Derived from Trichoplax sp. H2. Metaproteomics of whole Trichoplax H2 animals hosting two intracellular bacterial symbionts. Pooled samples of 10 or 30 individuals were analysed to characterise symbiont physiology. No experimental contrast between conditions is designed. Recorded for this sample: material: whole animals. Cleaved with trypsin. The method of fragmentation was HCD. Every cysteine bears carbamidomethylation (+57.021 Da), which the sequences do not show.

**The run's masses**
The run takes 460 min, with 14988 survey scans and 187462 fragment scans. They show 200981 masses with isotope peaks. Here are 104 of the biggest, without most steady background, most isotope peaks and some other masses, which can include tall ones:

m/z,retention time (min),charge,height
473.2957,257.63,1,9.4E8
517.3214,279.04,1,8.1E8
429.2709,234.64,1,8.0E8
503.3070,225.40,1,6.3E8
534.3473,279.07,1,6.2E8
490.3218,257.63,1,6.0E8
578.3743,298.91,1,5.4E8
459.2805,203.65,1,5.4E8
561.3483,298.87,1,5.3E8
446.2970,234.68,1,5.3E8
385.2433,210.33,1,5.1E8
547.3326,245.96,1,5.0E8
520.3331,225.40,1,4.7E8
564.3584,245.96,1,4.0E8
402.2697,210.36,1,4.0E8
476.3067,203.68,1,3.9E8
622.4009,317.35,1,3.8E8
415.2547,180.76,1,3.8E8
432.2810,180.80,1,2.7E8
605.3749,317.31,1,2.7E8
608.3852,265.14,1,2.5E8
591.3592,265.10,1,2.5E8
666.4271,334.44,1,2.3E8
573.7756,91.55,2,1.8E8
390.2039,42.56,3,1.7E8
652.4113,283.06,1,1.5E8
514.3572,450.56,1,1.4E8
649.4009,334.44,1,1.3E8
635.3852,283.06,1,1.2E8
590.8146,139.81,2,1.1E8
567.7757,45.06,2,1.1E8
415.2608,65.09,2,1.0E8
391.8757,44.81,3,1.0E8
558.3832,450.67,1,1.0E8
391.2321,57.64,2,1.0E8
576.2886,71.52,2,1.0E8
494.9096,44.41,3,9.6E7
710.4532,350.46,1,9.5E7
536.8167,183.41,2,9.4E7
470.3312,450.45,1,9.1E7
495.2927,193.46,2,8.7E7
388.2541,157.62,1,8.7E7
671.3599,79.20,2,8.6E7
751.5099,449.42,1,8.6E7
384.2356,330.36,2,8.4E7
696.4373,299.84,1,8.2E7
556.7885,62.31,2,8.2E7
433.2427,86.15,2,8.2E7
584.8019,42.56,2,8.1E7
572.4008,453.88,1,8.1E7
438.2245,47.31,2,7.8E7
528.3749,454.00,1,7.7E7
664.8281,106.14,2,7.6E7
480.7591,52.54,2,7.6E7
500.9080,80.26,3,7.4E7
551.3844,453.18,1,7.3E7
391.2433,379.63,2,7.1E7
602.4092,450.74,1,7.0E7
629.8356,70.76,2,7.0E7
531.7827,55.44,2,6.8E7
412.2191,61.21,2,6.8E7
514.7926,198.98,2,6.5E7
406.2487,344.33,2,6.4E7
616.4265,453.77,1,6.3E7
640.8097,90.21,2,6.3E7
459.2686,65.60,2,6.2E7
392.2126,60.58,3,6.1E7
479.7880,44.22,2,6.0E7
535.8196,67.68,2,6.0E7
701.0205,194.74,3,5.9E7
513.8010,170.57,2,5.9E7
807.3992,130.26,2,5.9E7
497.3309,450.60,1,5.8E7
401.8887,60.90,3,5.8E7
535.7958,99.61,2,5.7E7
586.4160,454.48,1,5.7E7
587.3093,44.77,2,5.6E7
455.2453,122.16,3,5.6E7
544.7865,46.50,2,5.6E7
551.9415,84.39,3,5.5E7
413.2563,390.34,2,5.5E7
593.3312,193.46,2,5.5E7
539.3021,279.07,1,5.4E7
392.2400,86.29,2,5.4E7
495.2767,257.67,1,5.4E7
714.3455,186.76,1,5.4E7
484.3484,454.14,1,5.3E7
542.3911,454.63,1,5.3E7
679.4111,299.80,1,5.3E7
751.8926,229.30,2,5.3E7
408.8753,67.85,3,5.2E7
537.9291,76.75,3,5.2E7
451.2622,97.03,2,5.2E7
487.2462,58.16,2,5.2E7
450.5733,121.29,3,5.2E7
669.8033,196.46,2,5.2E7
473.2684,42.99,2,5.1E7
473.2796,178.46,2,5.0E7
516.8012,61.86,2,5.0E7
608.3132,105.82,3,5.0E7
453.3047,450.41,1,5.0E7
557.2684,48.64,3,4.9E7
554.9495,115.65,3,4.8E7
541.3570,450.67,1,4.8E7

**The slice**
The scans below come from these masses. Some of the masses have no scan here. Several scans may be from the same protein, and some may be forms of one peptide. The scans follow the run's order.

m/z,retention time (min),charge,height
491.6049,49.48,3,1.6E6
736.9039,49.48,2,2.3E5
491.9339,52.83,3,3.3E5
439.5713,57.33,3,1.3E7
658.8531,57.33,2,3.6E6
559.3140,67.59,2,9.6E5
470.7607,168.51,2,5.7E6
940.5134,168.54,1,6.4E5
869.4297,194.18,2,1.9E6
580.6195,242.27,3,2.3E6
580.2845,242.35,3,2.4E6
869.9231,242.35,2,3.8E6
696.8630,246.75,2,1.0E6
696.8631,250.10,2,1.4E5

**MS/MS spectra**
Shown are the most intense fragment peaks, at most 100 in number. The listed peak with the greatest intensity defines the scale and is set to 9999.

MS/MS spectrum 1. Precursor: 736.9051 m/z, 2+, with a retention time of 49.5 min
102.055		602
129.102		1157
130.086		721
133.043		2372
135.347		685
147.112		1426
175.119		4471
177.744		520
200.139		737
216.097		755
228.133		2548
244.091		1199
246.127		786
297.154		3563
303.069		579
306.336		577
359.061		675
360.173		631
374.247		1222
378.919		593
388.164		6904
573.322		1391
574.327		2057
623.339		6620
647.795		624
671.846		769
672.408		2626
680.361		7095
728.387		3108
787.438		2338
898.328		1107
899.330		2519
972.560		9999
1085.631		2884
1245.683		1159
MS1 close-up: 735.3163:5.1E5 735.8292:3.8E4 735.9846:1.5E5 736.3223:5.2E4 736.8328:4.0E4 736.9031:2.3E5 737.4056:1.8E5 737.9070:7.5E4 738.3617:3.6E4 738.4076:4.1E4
Putative peptide: INCIGKDNAIAKR, 0.99
From: Lethal giant larvae homologue 2 domain-containing protein (TRIADDRAFT_31093, B3S8G3, Trichoplax adhaerens)
Ion assignments: 133.043: C(cam) immonium, 175.119: y1, 200.139: a2, 228.133: b2, 360.173: a3, 374.247: y3, 388.164: b3, 623.339: y11 2+, 671.846: y12-NH3 2+, 672.408: y6, 680.361: y12 2+, 728.387: prec-NH3 2+, 787.438: y7, 972.560: y9, 1085.631: y10, 1245.683: y11

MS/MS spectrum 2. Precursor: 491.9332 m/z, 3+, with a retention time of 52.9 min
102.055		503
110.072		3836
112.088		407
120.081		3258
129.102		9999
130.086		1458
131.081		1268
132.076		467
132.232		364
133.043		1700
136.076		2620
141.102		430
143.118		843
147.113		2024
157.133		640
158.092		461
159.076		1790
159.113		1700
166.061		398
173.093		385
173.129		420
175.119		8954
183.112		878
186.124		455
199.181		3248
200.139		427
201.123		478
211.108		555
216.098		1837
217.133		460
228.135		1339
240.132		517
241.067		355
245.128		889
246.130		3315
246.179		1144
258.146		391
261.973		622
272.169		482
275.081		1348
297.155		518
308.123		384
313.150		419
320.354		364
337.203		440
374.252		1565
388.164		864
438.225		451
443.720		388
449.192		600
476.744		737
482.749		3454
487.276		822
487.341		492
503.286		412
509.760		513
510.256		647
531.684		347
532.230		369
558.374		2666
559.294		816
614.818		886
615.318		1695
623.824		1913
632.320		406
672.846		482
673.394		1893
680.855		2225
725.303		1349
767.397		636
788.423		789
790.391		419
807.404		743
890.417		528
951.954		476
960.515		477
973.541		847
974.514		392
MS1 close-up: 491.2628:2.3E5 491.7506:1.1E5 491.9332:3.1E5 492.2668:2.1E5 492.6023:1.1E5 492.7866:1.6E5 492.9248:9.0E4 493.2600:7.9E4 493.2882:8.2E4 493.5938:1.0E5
Against scan 1, the neutral mass is about 0.98 Da heavier. Recurring here: that scan's b2, b3, y1 and y3. Moved by the same mass, divided by the ion's charge: that scan's y6 to 673.394, y7 to 788.423, y9 to 973.541, y11 2+ to 623.824, y12 2+ to 680.855.
Putative peptide: INCIGKDN[Deamidated]AIAKR, 0.99
From: Lethal giant larvae homologue 2 domain-containing protein (TRIADDRAFT_31093, B3S8G3, Trichoplax adhaerens)
Ion assignments: 112.088: R-NH3 immonium, 133.043: C(cam) immonium, 158.092: y1-NH3, 175.119: y1, 200.139: a2, 211.108: b2-NH3, 228.135: b2, 337.203: y6 2+, 374.252: y3, 388.164: b3, 487.276: y9 2+, 487.341: y4, 558.374: y5, 614.818: y11-H2O 2+, 615.318: y11-NH3 2+, 623.824: y11 2+, 673.394: y6, 680.855: y12 2+, 788.423: y7, 973.541: y9

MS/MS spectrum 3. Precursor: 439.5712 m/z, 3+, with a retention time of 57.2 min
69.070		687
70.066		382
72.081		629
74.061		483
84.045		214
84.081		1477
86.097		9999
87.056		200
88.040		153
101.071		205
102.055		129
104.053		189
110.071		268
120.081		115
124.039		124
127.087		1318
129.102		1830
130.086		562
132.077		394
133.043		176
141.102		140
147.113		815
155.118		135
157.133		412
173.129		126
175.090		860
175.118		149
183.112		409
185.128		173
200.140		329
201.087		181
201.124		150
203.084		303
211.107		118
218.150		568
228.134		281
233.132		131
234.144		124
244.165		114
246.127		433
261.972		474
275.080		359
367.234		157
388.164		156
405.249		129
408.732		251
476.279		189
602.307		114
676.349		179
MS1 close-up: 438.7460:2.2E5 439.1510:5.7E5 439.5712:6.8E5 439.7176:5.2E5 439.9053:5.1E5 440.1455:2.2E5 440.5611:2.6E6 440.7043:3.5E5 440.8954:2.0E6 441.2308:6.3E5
Against scan 1, the neutral mass is about 156.10 Da lighter. Shared peaks include that scan's b2 and b3. Moved by the same mass, divided by the ion's charge: scan 1's y3 to 218.150 (y2 here), y12 2+ to 602.307 (y11 2+ here).
Putative peptide: INCIGKDNAIAK, 0.99
From: Lethal giant larvae homologue 2 domain-containing protein (TRIADDRAFT_31093, B3S8G3, Trichoplax adhaerens)
Ion assignments: 74.061: y1 2+, 84.081: K-NH3 immonium, 86.097: L/I immonium, 87.056: N immonium, 88.040: D immonium, 129.102: y1-H2O, 130.086: y1-NH3, 133.043: C(cam) immonium, 147.113: y1, 157.133: AI-CO internal, 185.128: AI internal, 200.140: a2, 201.124: y2-NH3, 211.107: b2-NH3, 218.150: y2, 228.134: b2, 275.080: NC internal, 388.164: b3, 408.732: y8 2+, 602.307: y11 2+

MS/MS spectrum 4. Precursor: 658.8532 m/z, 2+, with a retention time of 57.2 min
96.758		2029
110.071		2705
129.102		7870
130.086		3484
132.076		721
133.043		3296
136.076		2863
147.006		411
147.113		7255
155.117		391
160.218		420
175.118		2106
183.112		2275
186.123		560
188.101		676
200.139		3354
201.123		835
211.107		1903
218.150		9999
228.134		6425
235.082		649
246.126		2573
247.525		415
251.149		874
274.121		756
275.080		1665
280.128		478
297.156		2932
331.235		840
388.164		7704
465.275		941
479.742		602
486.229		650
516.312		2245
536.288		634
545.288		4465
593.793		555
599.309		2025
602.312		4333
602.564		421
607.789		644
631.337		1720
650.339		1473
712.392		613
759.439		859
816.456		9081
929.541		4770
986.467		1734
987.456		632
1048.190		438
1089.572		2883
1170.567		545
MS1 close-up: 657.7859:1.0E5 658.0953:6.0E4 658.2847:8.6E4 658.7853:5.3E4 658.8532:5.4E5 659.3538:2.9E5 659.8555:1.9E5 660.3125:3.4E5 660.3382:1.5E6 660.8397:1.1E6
The same neutral mass as scan 3, at another charge and at about the same time. Recurring here: scan 3's b2, b3, y1, y2 and y11 2+.
Putative peptide: INCIGKDNAIAK, 0.99
From: Lethal giant larvae homologue 2 domain-containing protein (TRIADDRAFT_31093, B3S8G3, Trichoplax adhaerens)
Ion assignments: 129.102: y1-H2O, 130.086: y1-NH3, 133.043: C(cam) immonium, 147.113: y1, 186.123: GK internal, 200.139: a2, 201.123: y2-NH3, 211.107: b2-NH3, 218.150: y2, 228.134: b2, 246.126: CI-CO internal, 274.121: CI internal, 275.080: NC internal, 331.235: y3, 388.164: b3, 465.275: y9 2+, 516.312: y5, 536.288: y10-H2O 2+, 545.288: y10 2+, 593.793: y11-NH3 2+, 602.312: y11 2+, 631.337: y6, 650.339: prec-NH3 2+, 759.439: y7, 816.456: y8, 929.541: y9, 986.467: b9, 1089.572: y10

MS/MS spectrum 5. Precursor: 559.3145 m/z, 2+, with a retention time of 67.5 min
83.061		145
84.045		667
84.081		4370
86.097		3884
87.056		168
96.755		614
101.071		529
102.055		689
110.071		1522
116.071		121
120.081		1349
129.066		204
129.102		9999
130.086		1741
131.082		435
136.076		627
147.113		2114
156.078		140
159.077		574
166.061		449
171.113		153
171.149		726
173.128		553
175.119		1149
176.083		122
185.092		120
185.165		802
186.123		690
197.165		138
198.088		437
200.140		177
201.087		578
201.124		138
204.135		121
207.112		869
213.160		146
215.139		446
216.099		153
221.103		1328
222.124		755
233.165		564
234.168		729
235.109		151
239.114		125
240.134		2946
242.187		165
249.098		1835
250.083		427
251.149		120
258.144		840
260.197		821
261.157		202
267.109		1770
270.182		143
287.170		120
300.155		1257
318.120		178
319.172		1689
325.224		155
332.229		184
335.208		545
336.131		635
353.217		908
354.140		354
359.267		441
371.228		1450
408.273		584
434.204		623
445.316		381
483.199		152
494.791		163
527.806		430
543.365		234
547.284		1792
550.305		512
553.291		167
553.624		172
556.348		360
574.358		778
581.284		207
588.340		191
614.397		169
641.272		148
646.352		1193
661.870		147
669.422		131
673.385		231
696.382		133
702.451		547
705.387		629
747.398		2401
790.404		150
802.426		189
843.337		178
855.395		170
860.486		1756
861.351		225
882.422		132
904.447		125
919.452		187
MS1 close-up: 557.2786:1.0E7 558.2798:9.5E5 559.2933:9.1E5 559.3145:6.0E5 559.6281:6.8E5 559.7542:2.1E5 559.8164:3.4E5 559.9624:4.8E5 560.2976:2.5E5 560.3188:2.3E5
Putative peptide: EKLTVIDGSR, 0.99
From: Lethal giant larvae homologue 2 domain-containing protein (TRIADDRAFT_31093, B3S8G3, Trichoplax adhaerens)
Ion assignments: 84.045: E-H2O immonium, 84.081: K-NH3 immonium, 86.097: L/I immonium, 102.055: a1, 175.119: y1, 240.134: b2-H2O, 258.144: b2, 319.172: y3, 353.217: b3-H2O, 371.228: b3, 434.204: y4, 494.791: y9 2+, 547.284: y5, 550.305: prec-H2O 2+, 646.352: y6, 747.398: y7, 860.486: y8
Further peaks fit a co-eluting peptide: EHSFGTSDLKEIGKK (3+, m/z 559.29): 147.113: y1, 267.109: b2, 332.229: y3, 354.140: b3, 445.316: y4, 574.358: y5, 702.451: y6

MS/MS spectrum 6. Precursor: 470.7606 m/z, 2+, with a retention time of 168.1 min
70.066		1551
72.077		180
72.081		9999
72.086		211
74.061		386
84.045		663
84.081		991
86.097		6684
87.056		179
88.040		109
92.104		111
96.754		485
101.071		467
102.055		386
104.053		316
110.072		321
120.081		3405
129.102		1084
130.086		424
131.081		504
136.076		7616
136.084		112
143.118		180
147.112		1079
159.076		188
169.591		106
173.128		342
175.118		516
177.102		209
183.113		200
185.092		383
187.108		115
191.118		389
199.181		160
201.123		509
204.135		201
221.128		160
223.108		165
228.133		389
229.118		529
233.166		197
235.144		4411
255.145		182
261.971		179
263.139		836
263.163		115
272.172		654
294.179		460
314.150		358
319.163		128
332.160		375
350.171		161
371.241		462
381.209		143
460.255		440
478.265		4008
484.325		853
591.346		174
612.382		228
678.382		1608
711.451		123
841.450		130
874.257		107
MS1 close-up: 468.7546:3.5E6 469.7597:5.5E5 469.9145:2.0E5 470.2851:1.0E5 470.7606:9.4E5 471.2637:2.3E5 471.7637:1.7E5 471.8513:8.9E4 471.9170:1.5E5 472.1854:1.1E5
Putative peptide: VYSLPSFK, 0.99
From: Lethal giant larvae homologue 2 domain-containing protein (TRIADDRAFT_31093, B3S8G3, Trichoplax adhaerens)
Ion assignments: 70.066: P immonium, 72.081: V immonium, 84.081: K-NH3 immonium, 86.097: L/I immonium, 120.081: F immonium, 129.102: y1-H2O, 130.086: y1-NH3, 136.076: Y immonium, 147.112: y1, 173.128: SL-CO internal, 183.113: SL-H2O internal, 185.092: PS internal, 201.123: SL internal, 235.144: a2, 263.139: b2, 294.179: y2, 332.160: b3-H2O, 350.171: b3, 381.209: y3, 460.255: y4-H2O, 478.265: y4, 591.346: y5, 678.382: y6, 841.450: y7

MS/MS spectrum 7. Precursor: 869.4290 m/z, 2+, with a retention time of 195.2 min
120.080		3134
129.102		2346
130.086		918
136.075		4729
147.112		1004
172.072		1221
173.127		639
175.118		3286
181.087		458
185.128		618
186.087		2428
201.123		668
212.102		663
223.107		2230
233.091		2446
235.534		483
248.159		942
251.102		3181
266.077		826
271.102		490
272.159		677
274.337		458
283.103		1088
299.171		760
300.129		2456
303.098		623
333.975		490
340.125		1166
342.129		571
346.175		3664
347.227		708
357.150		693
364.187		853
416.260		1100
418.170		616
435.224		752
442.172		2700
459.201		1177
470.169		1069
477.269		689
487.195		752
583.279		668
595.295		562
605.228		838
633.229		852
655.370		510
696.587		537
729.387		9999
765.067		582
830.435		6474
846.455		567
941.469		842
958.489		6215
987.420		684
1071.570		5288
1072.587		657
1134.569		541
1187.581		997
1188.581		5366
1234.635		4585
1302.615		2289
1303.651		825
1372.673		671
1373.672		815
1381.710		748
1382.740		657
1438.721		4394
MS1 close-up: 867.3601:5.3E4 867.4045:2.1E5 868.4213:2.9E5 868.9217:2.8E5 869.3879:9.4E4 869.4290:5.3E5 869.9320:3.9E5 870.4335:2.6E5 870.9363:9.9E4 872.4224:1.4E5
Putative peptide: NGQGFYLQTPSELQR, 0.99
From: Lethal giant larvae homologue 2 domain-containing protein (TRIADDRAFT_31093, B3S8G3, Trichoplax adhaerens)
Ion assignments: 120.080: F immonium, 136.075: Y immonium, 172.072: b2, 175.118: y1, 186.087: GQ internal, 283.103: b3-NH3, 300.129: b3, 340.125: b4-NH3, 357.150: b4, 416.260: y3, 487.195: b5-NH3, 729.387: y6, 830.435: y7, 941.469: y8-NH3, 958.489: y8, 1071.570: y9, 1234.635: y10, 1381.710: y11, 1438.721: y12

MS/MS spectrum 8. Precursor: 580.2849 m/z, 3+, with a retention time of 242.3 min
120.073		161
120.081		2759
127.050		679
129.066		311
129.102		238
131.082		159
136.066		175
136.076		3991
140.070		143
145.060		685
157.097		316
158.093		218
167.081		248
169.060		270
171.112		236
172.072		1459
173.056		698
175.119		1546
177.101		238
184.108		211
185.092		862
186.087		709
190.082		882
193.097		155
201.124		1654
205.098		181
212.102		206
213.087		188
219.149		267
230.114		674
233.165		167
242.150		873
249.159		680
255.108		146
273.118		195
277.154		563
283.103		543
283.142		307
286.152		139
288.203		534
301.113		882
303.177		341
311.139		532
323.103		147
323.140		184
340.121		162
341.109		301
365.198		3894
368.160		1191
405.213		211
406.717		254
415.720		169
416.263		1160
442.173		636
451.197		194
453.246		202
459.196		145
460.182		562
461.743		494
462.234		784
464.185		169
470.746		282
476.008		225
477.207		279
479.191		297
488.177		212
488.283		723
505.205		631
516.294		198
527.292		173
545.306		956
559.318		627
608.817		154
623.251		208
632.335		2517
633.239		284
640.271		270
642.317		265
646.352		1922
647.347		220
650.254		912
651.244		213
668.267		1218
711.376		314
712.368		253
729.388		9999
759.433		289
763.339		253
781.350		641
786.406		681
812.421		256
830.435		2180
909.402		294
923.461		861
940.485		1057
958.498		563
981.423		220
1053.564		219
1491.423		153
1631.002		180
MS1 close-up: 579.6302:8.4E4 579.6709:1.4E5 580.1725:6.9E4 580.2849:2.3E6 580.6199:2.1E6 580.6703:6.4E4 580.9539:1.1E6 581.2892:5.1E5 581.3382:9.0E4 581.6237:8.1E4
Against scan 7, this peptide measures about 0.99 Da heavier. Shared peaks include scan 7's y1, y3, y6, y7 and y8. Moved by the same mass: scan 7's b2 to 173.056, b3 to 301.113.
Putative peptide: N[Deamidated]GQGFYLQTPSELQR, 0.70 or NGQ[Deamidated]GFYLQTPSELQR, 0.20
The doubt is over which residue is modified.
From: Lethal giant larvae homologue 2 domain-containing protein (TRIADDRAFT_31093, B3S8G3, Trichoplax adhaerens)
Ion assignments under the best match: 120.081: F immonium, 136.076: Y immonium, 145.060: a2, 157.097: PS-CO internal, 158.093: y1-NH3, 167.081: PS-H2O internal, 173.056: b2, 175.119: y1, 177.101: GF-CO internal, 185.092: PS internal, 186.087: GQ internal, 205.098: GF internal, 212.102: QT-H2O internal, 230.114: QT internal, 242.150: LQ internal, 249.159: YL-CO internal, 273.118: a3, 277.154: YL internal, 283.103: b3-H2O, 283.142: FY-CO internal, 286.152: y2-NH3, 301.113: b3, 303.177: y2, 311.139: FY internal, 340.121: b4-H2O, 341.109: b4-NH3, 365.198: y6 2+, 368.160: GFY internal, 405.213: YLQ internal, 406.717: y7-H2O 2+, 415.720: y7 2+, 416.263: y3, 470.746: y8-H2O 2+, 477.207: a5, 488.177: b5-NH3, 505.205: b5, 527.292: y4-H2O, 545.306: y4, 608.817: y10-H2O 2+, 632.335: y5, 640.271: a6, 650.254: b6-H2O, 651.244: b6-NH3, 668.267: b6, 711.376: y6-H2O, 712.368: y6-NH3, 729.388: y6, 763.339: b7-H2O, 781.350: b7, 830.435: y7, 909.402: b8, 940.485: y8-H2O, 958.498: y8, 1053.564: y9-H2O

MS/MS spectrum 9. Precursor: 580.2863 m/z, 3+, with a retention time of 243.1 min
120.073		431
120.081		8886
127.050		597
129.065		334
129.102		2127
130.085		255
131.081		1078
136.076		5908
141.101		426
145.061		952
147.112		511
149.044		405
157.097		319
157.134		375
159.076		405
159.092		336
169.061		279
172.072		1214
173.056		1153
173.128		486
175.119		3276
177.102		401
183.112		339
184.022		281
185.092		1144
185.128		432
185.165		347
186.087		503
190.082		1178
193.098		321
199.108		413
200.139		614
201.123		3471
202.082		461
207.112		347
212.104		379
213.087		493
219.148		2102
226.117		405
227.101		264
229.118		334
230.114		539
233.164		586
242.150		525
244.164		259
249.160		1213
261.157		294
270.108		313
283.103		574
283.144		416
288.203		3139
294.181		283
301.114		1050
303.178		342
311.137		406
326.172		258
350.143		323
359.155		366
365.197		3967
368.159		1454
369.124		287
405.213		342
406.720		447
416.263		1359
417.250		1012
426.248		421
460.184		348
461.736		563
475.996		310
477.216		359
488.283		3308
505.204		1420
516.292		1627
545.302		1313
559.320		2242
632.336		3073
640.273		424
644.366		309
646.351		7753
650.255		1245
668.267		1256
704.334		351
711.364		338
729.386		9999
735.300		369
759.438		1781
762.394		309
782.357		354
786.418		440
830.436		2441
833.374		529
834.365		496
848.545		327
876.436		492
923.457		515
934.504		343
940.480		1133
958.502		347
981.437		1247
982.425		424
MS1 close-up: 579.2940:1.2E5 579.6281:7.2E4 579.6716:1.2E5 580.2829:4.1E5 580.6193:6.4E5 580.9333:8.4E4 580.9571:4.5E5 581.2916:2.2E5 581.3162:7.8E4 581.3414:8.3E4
Against scan 7, the neutral mass is about 0.99 Da heavier. The peaks in common include scan 7's y1, y3, y6, y7 and y8. Moved by the same mass: scan 7's b3 to 301.114.
Putative peptide: N[Deamidated]GQGFYLQTPSELQR, 0.98
From: Lethal giant larvae homologue 2 domain-containing protein (TRIADDRAFT_31093, B3S8G3, Trichoplax adhaerens)
Ion assignments: 120.081: F immonium, 136.076: Y immonium, 145.061: a2, 157.097: PS-CO internal, 173.056: b2, 175.119: y1, 185.092: PS internal, 186.087: GQ internal, 199.108: TP internal, 212.104: QT-H2O internal, 230.114: QT internal, 242.150: LQ internal, 283.103: b3-H2O, 283.144: FY-CO internal, 301.114: b3, 303.178: y2, 311.137: FY internal, 365.197: y6 2+, 368.159: GFY internal, 405.213: YLQ internal, 406.720: y7-H2O 2+, 416.263: y3, 505.204: b5, 545.302: y4, 632.336: y5, 640.273: a6, 650.255: b6-H2O, 668.267: b6, 729.386: y6, 830.436: y7, 940.480: y8-H2O, 958.502: y8

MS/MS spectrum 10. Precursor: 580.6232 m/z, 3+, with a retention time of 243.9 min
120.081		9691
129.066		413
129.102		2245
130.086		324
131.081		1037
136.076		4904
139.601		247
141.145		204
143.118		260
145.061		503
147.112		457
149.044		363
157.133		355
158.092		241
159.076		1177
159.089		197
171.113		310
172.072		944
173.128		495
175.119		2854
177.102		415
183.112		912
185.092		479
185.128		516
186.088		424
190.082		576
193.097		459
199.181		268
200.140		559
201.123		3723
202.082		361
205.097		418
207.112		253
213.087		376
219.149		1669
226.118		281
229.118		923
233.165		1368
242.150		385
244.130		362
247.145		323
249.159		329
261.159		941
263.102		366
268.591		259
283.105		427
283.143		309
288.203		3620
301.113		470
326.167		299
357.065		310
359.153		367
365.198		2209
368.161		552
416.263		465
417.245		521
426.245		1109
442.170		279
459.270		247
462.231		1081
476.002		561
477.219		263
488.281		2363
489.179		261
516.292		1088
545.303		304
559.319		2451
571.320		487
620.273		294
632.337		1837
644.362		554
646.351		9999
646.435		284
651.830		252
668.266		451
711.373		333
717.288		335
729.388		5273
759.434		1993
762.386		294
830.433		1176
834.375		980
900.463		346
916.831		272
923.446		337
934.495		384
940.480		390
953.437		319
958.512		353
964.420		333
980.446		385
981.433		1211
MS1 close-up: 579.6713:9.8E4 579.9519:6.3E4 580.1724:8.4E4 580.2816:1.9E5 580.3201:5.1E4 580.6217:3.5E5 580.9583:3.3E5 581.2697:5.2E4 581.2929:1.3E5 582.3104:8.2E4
Putative peptide: N[Deamidated]GQGFYLQTPSELQR isolated at M+1, 0.50 or NGQ[Deamidated]GFYLQTPSELQR isolated at M+1, 0.30 or NGQGFYLQTPSELQR isolated at M+2, 0.05
Either deamidation, or the instrument picked a heavier isotope.
From: Lethal giant larvae homologue 2 domain-containing protein (TRIADDRAFT_31093, B3S8G3, Trichoplax adhaerens)
Ion assignments under the best match: 120.081: F immonium, 136.076: Y immonium, 145.061: a2, 158.092: y1-NH3, 175.119: y1, 283.105: b3-H2O, 301.113: b3, 365.198: y6 2+, 368.161: GFY internal, 416.263: y3, 545.303: y4, 632.337: y5, 668.266: b6, 711.373: y6-H2O, 729.388: y6, 830.433: y7, 940.480: y8-H2O

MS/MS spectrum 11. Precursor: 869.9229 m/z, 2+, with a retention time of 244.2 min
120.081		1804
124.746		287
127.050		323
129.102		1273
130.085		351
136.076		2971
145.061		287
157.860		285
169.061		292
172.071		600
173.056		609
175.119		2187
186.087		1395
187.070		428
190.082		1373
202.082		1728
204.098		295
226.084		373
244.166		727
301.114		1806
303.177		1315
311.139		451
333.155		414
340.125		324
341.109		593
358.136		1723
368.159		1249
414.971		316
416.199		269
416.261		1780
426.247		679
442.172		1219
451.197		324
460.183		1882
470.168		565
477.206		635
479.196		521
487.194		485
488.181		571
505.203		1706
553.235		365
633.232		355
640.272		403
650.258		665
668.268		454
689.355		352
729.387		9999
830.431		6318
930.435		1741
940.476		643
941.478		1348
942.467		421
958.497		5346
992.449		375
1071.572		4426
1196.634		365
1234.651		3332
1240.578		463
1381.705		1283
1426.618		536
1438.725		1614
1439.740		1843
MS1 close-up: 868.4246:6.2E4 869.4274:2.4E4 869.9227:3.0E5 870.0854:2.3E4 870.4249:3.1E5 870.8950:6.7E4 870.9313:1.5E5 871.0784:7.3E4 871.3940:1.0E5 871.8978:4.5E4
Same neutral mass as scan 9, at another charge. Recurring here: that scan's b5, b6, y1, y2, y3, y6, y7 and y8.
Putative peptide: N[Deamidated]GQGFYLQTPSELQR, 0.95
From: Lethal giant larvae homologue 2 domain-containing protein (TRIADDRAFT_31093, B3S8G3, Trichoplax adhaerens)
Ion assignments: 120.081: F immonium, 136.076: Y immonium, 145.061: a2, 173.056: b2, 175.119: y1, 186.087: GQ internal, 301.114: b3, 303.177: y2, 311.139: FY internal, 333.155: QGF internal, 340.125: b4-H2O, 341.109: b4-NH3, 358.136: b4, 368.159: GFY internal, 416.261: y3, 477.206: a5, 487.194: b5-H2O, 488.181: b5-NH3, 505.203: b5, 640.272: a6, 650.258: b6-H2O, 668.268: b6, 729.387: y6, 830.431: y7, 940.476: y8-H2O, 941.478: y8-NH3, 958.497: y8, 992.449: b9-H2O, 1071.572: y9, 1234.651: y10, 1381.705: y11, 1438.725: y12, 1439.740: y12 isotope

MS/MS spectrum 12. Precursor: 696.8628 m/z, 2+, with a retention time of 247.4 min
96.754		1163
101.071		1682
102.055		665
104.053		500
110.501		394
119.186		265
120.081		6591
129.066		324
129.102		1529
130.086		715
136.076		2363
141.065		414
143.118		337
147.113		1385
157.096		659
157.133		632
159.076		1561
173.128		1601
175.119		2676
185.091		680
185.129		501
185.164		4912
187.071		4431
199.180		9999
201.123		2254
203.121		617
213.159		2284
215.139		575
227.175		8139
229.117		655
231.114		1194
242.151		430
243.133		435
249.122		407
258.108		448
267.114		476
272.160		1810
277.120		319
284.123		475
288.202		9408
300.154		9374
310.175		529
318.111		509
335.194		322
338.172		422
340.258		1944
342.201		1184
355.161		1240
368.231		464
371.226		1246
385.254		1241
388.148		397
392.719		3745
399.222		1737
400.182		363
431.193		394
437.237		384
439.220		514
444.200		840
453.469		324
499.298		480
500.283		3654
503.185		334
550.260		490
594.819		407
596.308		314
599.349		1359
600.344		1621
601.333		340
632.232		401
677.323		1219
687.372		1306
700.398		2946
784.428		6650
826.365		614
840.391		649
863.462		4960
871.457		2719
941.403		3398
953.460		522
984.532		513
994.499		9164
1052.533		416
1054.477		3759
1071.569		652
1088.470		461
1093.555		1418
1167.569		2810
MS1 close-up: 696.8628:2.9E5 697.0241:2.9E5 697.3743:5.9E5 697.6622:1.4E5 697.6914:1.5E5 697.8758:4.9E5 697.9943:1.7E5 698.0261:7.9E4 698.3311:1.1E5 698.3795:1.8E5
Putative peptide: GELVMYTVPDLR, 0.99
From: Lethal giant larvae homologue 2 domain-containing protein (TRIADDRAFT_31093, B3S8G3, Trichoplax adhaerens)
Ion assignments: 102.055: E immonium, 104.053: M immonium, 136.076: Y immonium, 159.076: a2, 175.119: y1, 187.071: b2, 272.160: a3, 288.202: y2, 300.154: b3, 342.201: ELV internal, 371.226: a4, 399.222: b4, 500.283: y4, 594.819: y10-H2O 2+, 599.349: y5, 700.398: y6, 863.462: y7, 994.499: y8
Further peaks fit a co-eluting peptide: LSQDGIQEFSLSPSTNPIR (3+, m/z 697.03): 201.123: b2, 385.254: y3, 499.298: y4, 600.344: y5, 687.372: y6, 784.428: y7, 871.457: y8, 1071.569: y10

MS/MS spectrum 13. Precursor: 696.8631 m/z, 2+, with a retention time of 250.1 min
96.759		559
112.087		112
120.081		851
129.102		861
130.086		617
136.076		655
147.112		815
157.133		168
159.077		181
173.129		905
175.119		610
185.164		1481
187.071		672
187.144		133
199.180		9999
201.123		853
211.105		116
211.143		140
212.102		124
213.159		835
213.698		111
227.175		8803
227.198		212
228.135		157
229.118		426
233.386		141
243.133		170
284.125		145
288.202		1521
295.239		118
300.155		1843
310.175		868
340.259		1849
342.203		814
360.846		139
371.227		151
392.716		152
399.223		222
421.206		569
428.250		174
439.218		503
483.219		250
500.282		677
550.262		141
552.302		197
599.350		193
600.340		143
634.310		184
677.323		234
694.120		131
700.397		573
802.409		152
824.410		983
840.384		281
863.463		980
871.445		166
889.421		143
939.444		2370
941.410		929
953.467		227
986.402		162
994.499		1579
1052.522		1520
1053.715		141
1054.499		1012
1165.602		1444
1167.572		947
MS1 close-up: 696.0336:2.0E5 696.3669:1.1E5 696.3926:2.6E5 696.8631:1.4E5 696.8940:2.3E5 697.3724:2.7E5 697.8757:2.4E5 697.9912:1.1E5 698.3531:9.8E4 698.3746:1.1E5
The same precursor as scan 12, but 3 min later. The peaks in common include scan 12's b4, y1, y2, y4, y5, y6, y7 and y8.
Putative peptide: GELVMYTVPDLR, 0.99
From: Lethal giant larvae homologue 2 domain-containing protein (TRIADDRAFT_31093, B3S8G3, Trichoplax adhaerens)
Ion assignments: 112.087: R-NH3 immonium, 136.076: Y immonium, 159.077: a2, 175.119: y1, 187.071: b2, 288.202: y2, 300.155: b3, 371.227: a4, 399.223: b4, 500.282: y4, 599.350: y5, 700.397: y6, 863.463: y7, 994.499: y8

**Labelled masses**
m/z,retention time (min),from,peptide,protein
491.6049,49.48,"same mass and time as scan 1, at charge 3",INCIGKDNAIAKR,Lethal giant larvae homologue 2 domain-containing protein (B3S8G3)
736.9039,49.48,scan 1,INCIGKDNAIAKR,Lethal giant larvae homologue 2 domain-containing protein (B3S8G3)
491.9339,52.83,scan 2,INCIGKDN[Deamidated]AIAKR,Lethal giant larvae homologue 2 domain-containing protein (B3S8G3)
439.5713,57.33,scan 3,INCIGKDNAIAK,Lethal giant larvae homologue 2 domain-containing protein (B3S8G3)
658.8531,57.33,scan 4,INCIGKDNAIAK,Lethal giant larvae homologue 2 domain-containing protein (B3S8G3)
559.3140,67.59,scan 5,EKLTVIDGSR,Lethal giant larvae homologue 2 domain-containing protein (B3S8G3)
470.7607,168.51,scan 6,VYSLPSFK,Lethal giant larvae homologue 2 domain-containing protein (B3S8G3)
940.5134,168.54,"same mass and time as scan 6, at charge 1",VYSLPSFK,Lethal giant larvae homologue 2 domain-containing protein (B3S8G3)
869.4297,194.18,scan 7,NGQGFYLQTPSELQR,Lethal giant larvae homologue 2 domain-containing protein (B3S8G3)
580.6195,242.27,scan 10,N[Deamidated]GQGFYLQTPSELQR isolated at M+1 (uncertain),Lethal giant larvae homologue 2 domain-containing protein (B3S8G3)
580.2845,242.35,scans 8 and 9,N[Deamidated]GQGFYLQTPSELQR,Lethal giant larvae homologue 2 domain-containing protein (B3S8G3)
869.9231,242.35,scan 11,N[Deamidated]GQGFYLQTPSELQR,Lethal giant larvae homologue 2 domain-containing protein (B3S8G3)
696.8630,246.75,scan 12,GELVMYTVPDLR,Lethal giant larvae homologue 2 domain-containing protein (B3S8G3)
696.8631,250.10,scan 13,GELVMYTVPDLR,Lethal giant larvae homologue 2 domain-containing protein (B3S8G3)

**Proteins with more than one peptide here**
- Scans 1, 2, 3, 4, 5, 6, 7, 8, 9, 10, 11, 12 and 13: 6 peptides of Lethal giant larvae homologue 2 domain-containing protein (TRIADDRAFT_31093, B3S8G3, Trichoplax adhaerens). These scans cover residues 765-772, 777-786, 815-826, 831-843 and 850-864 of its 900 residues.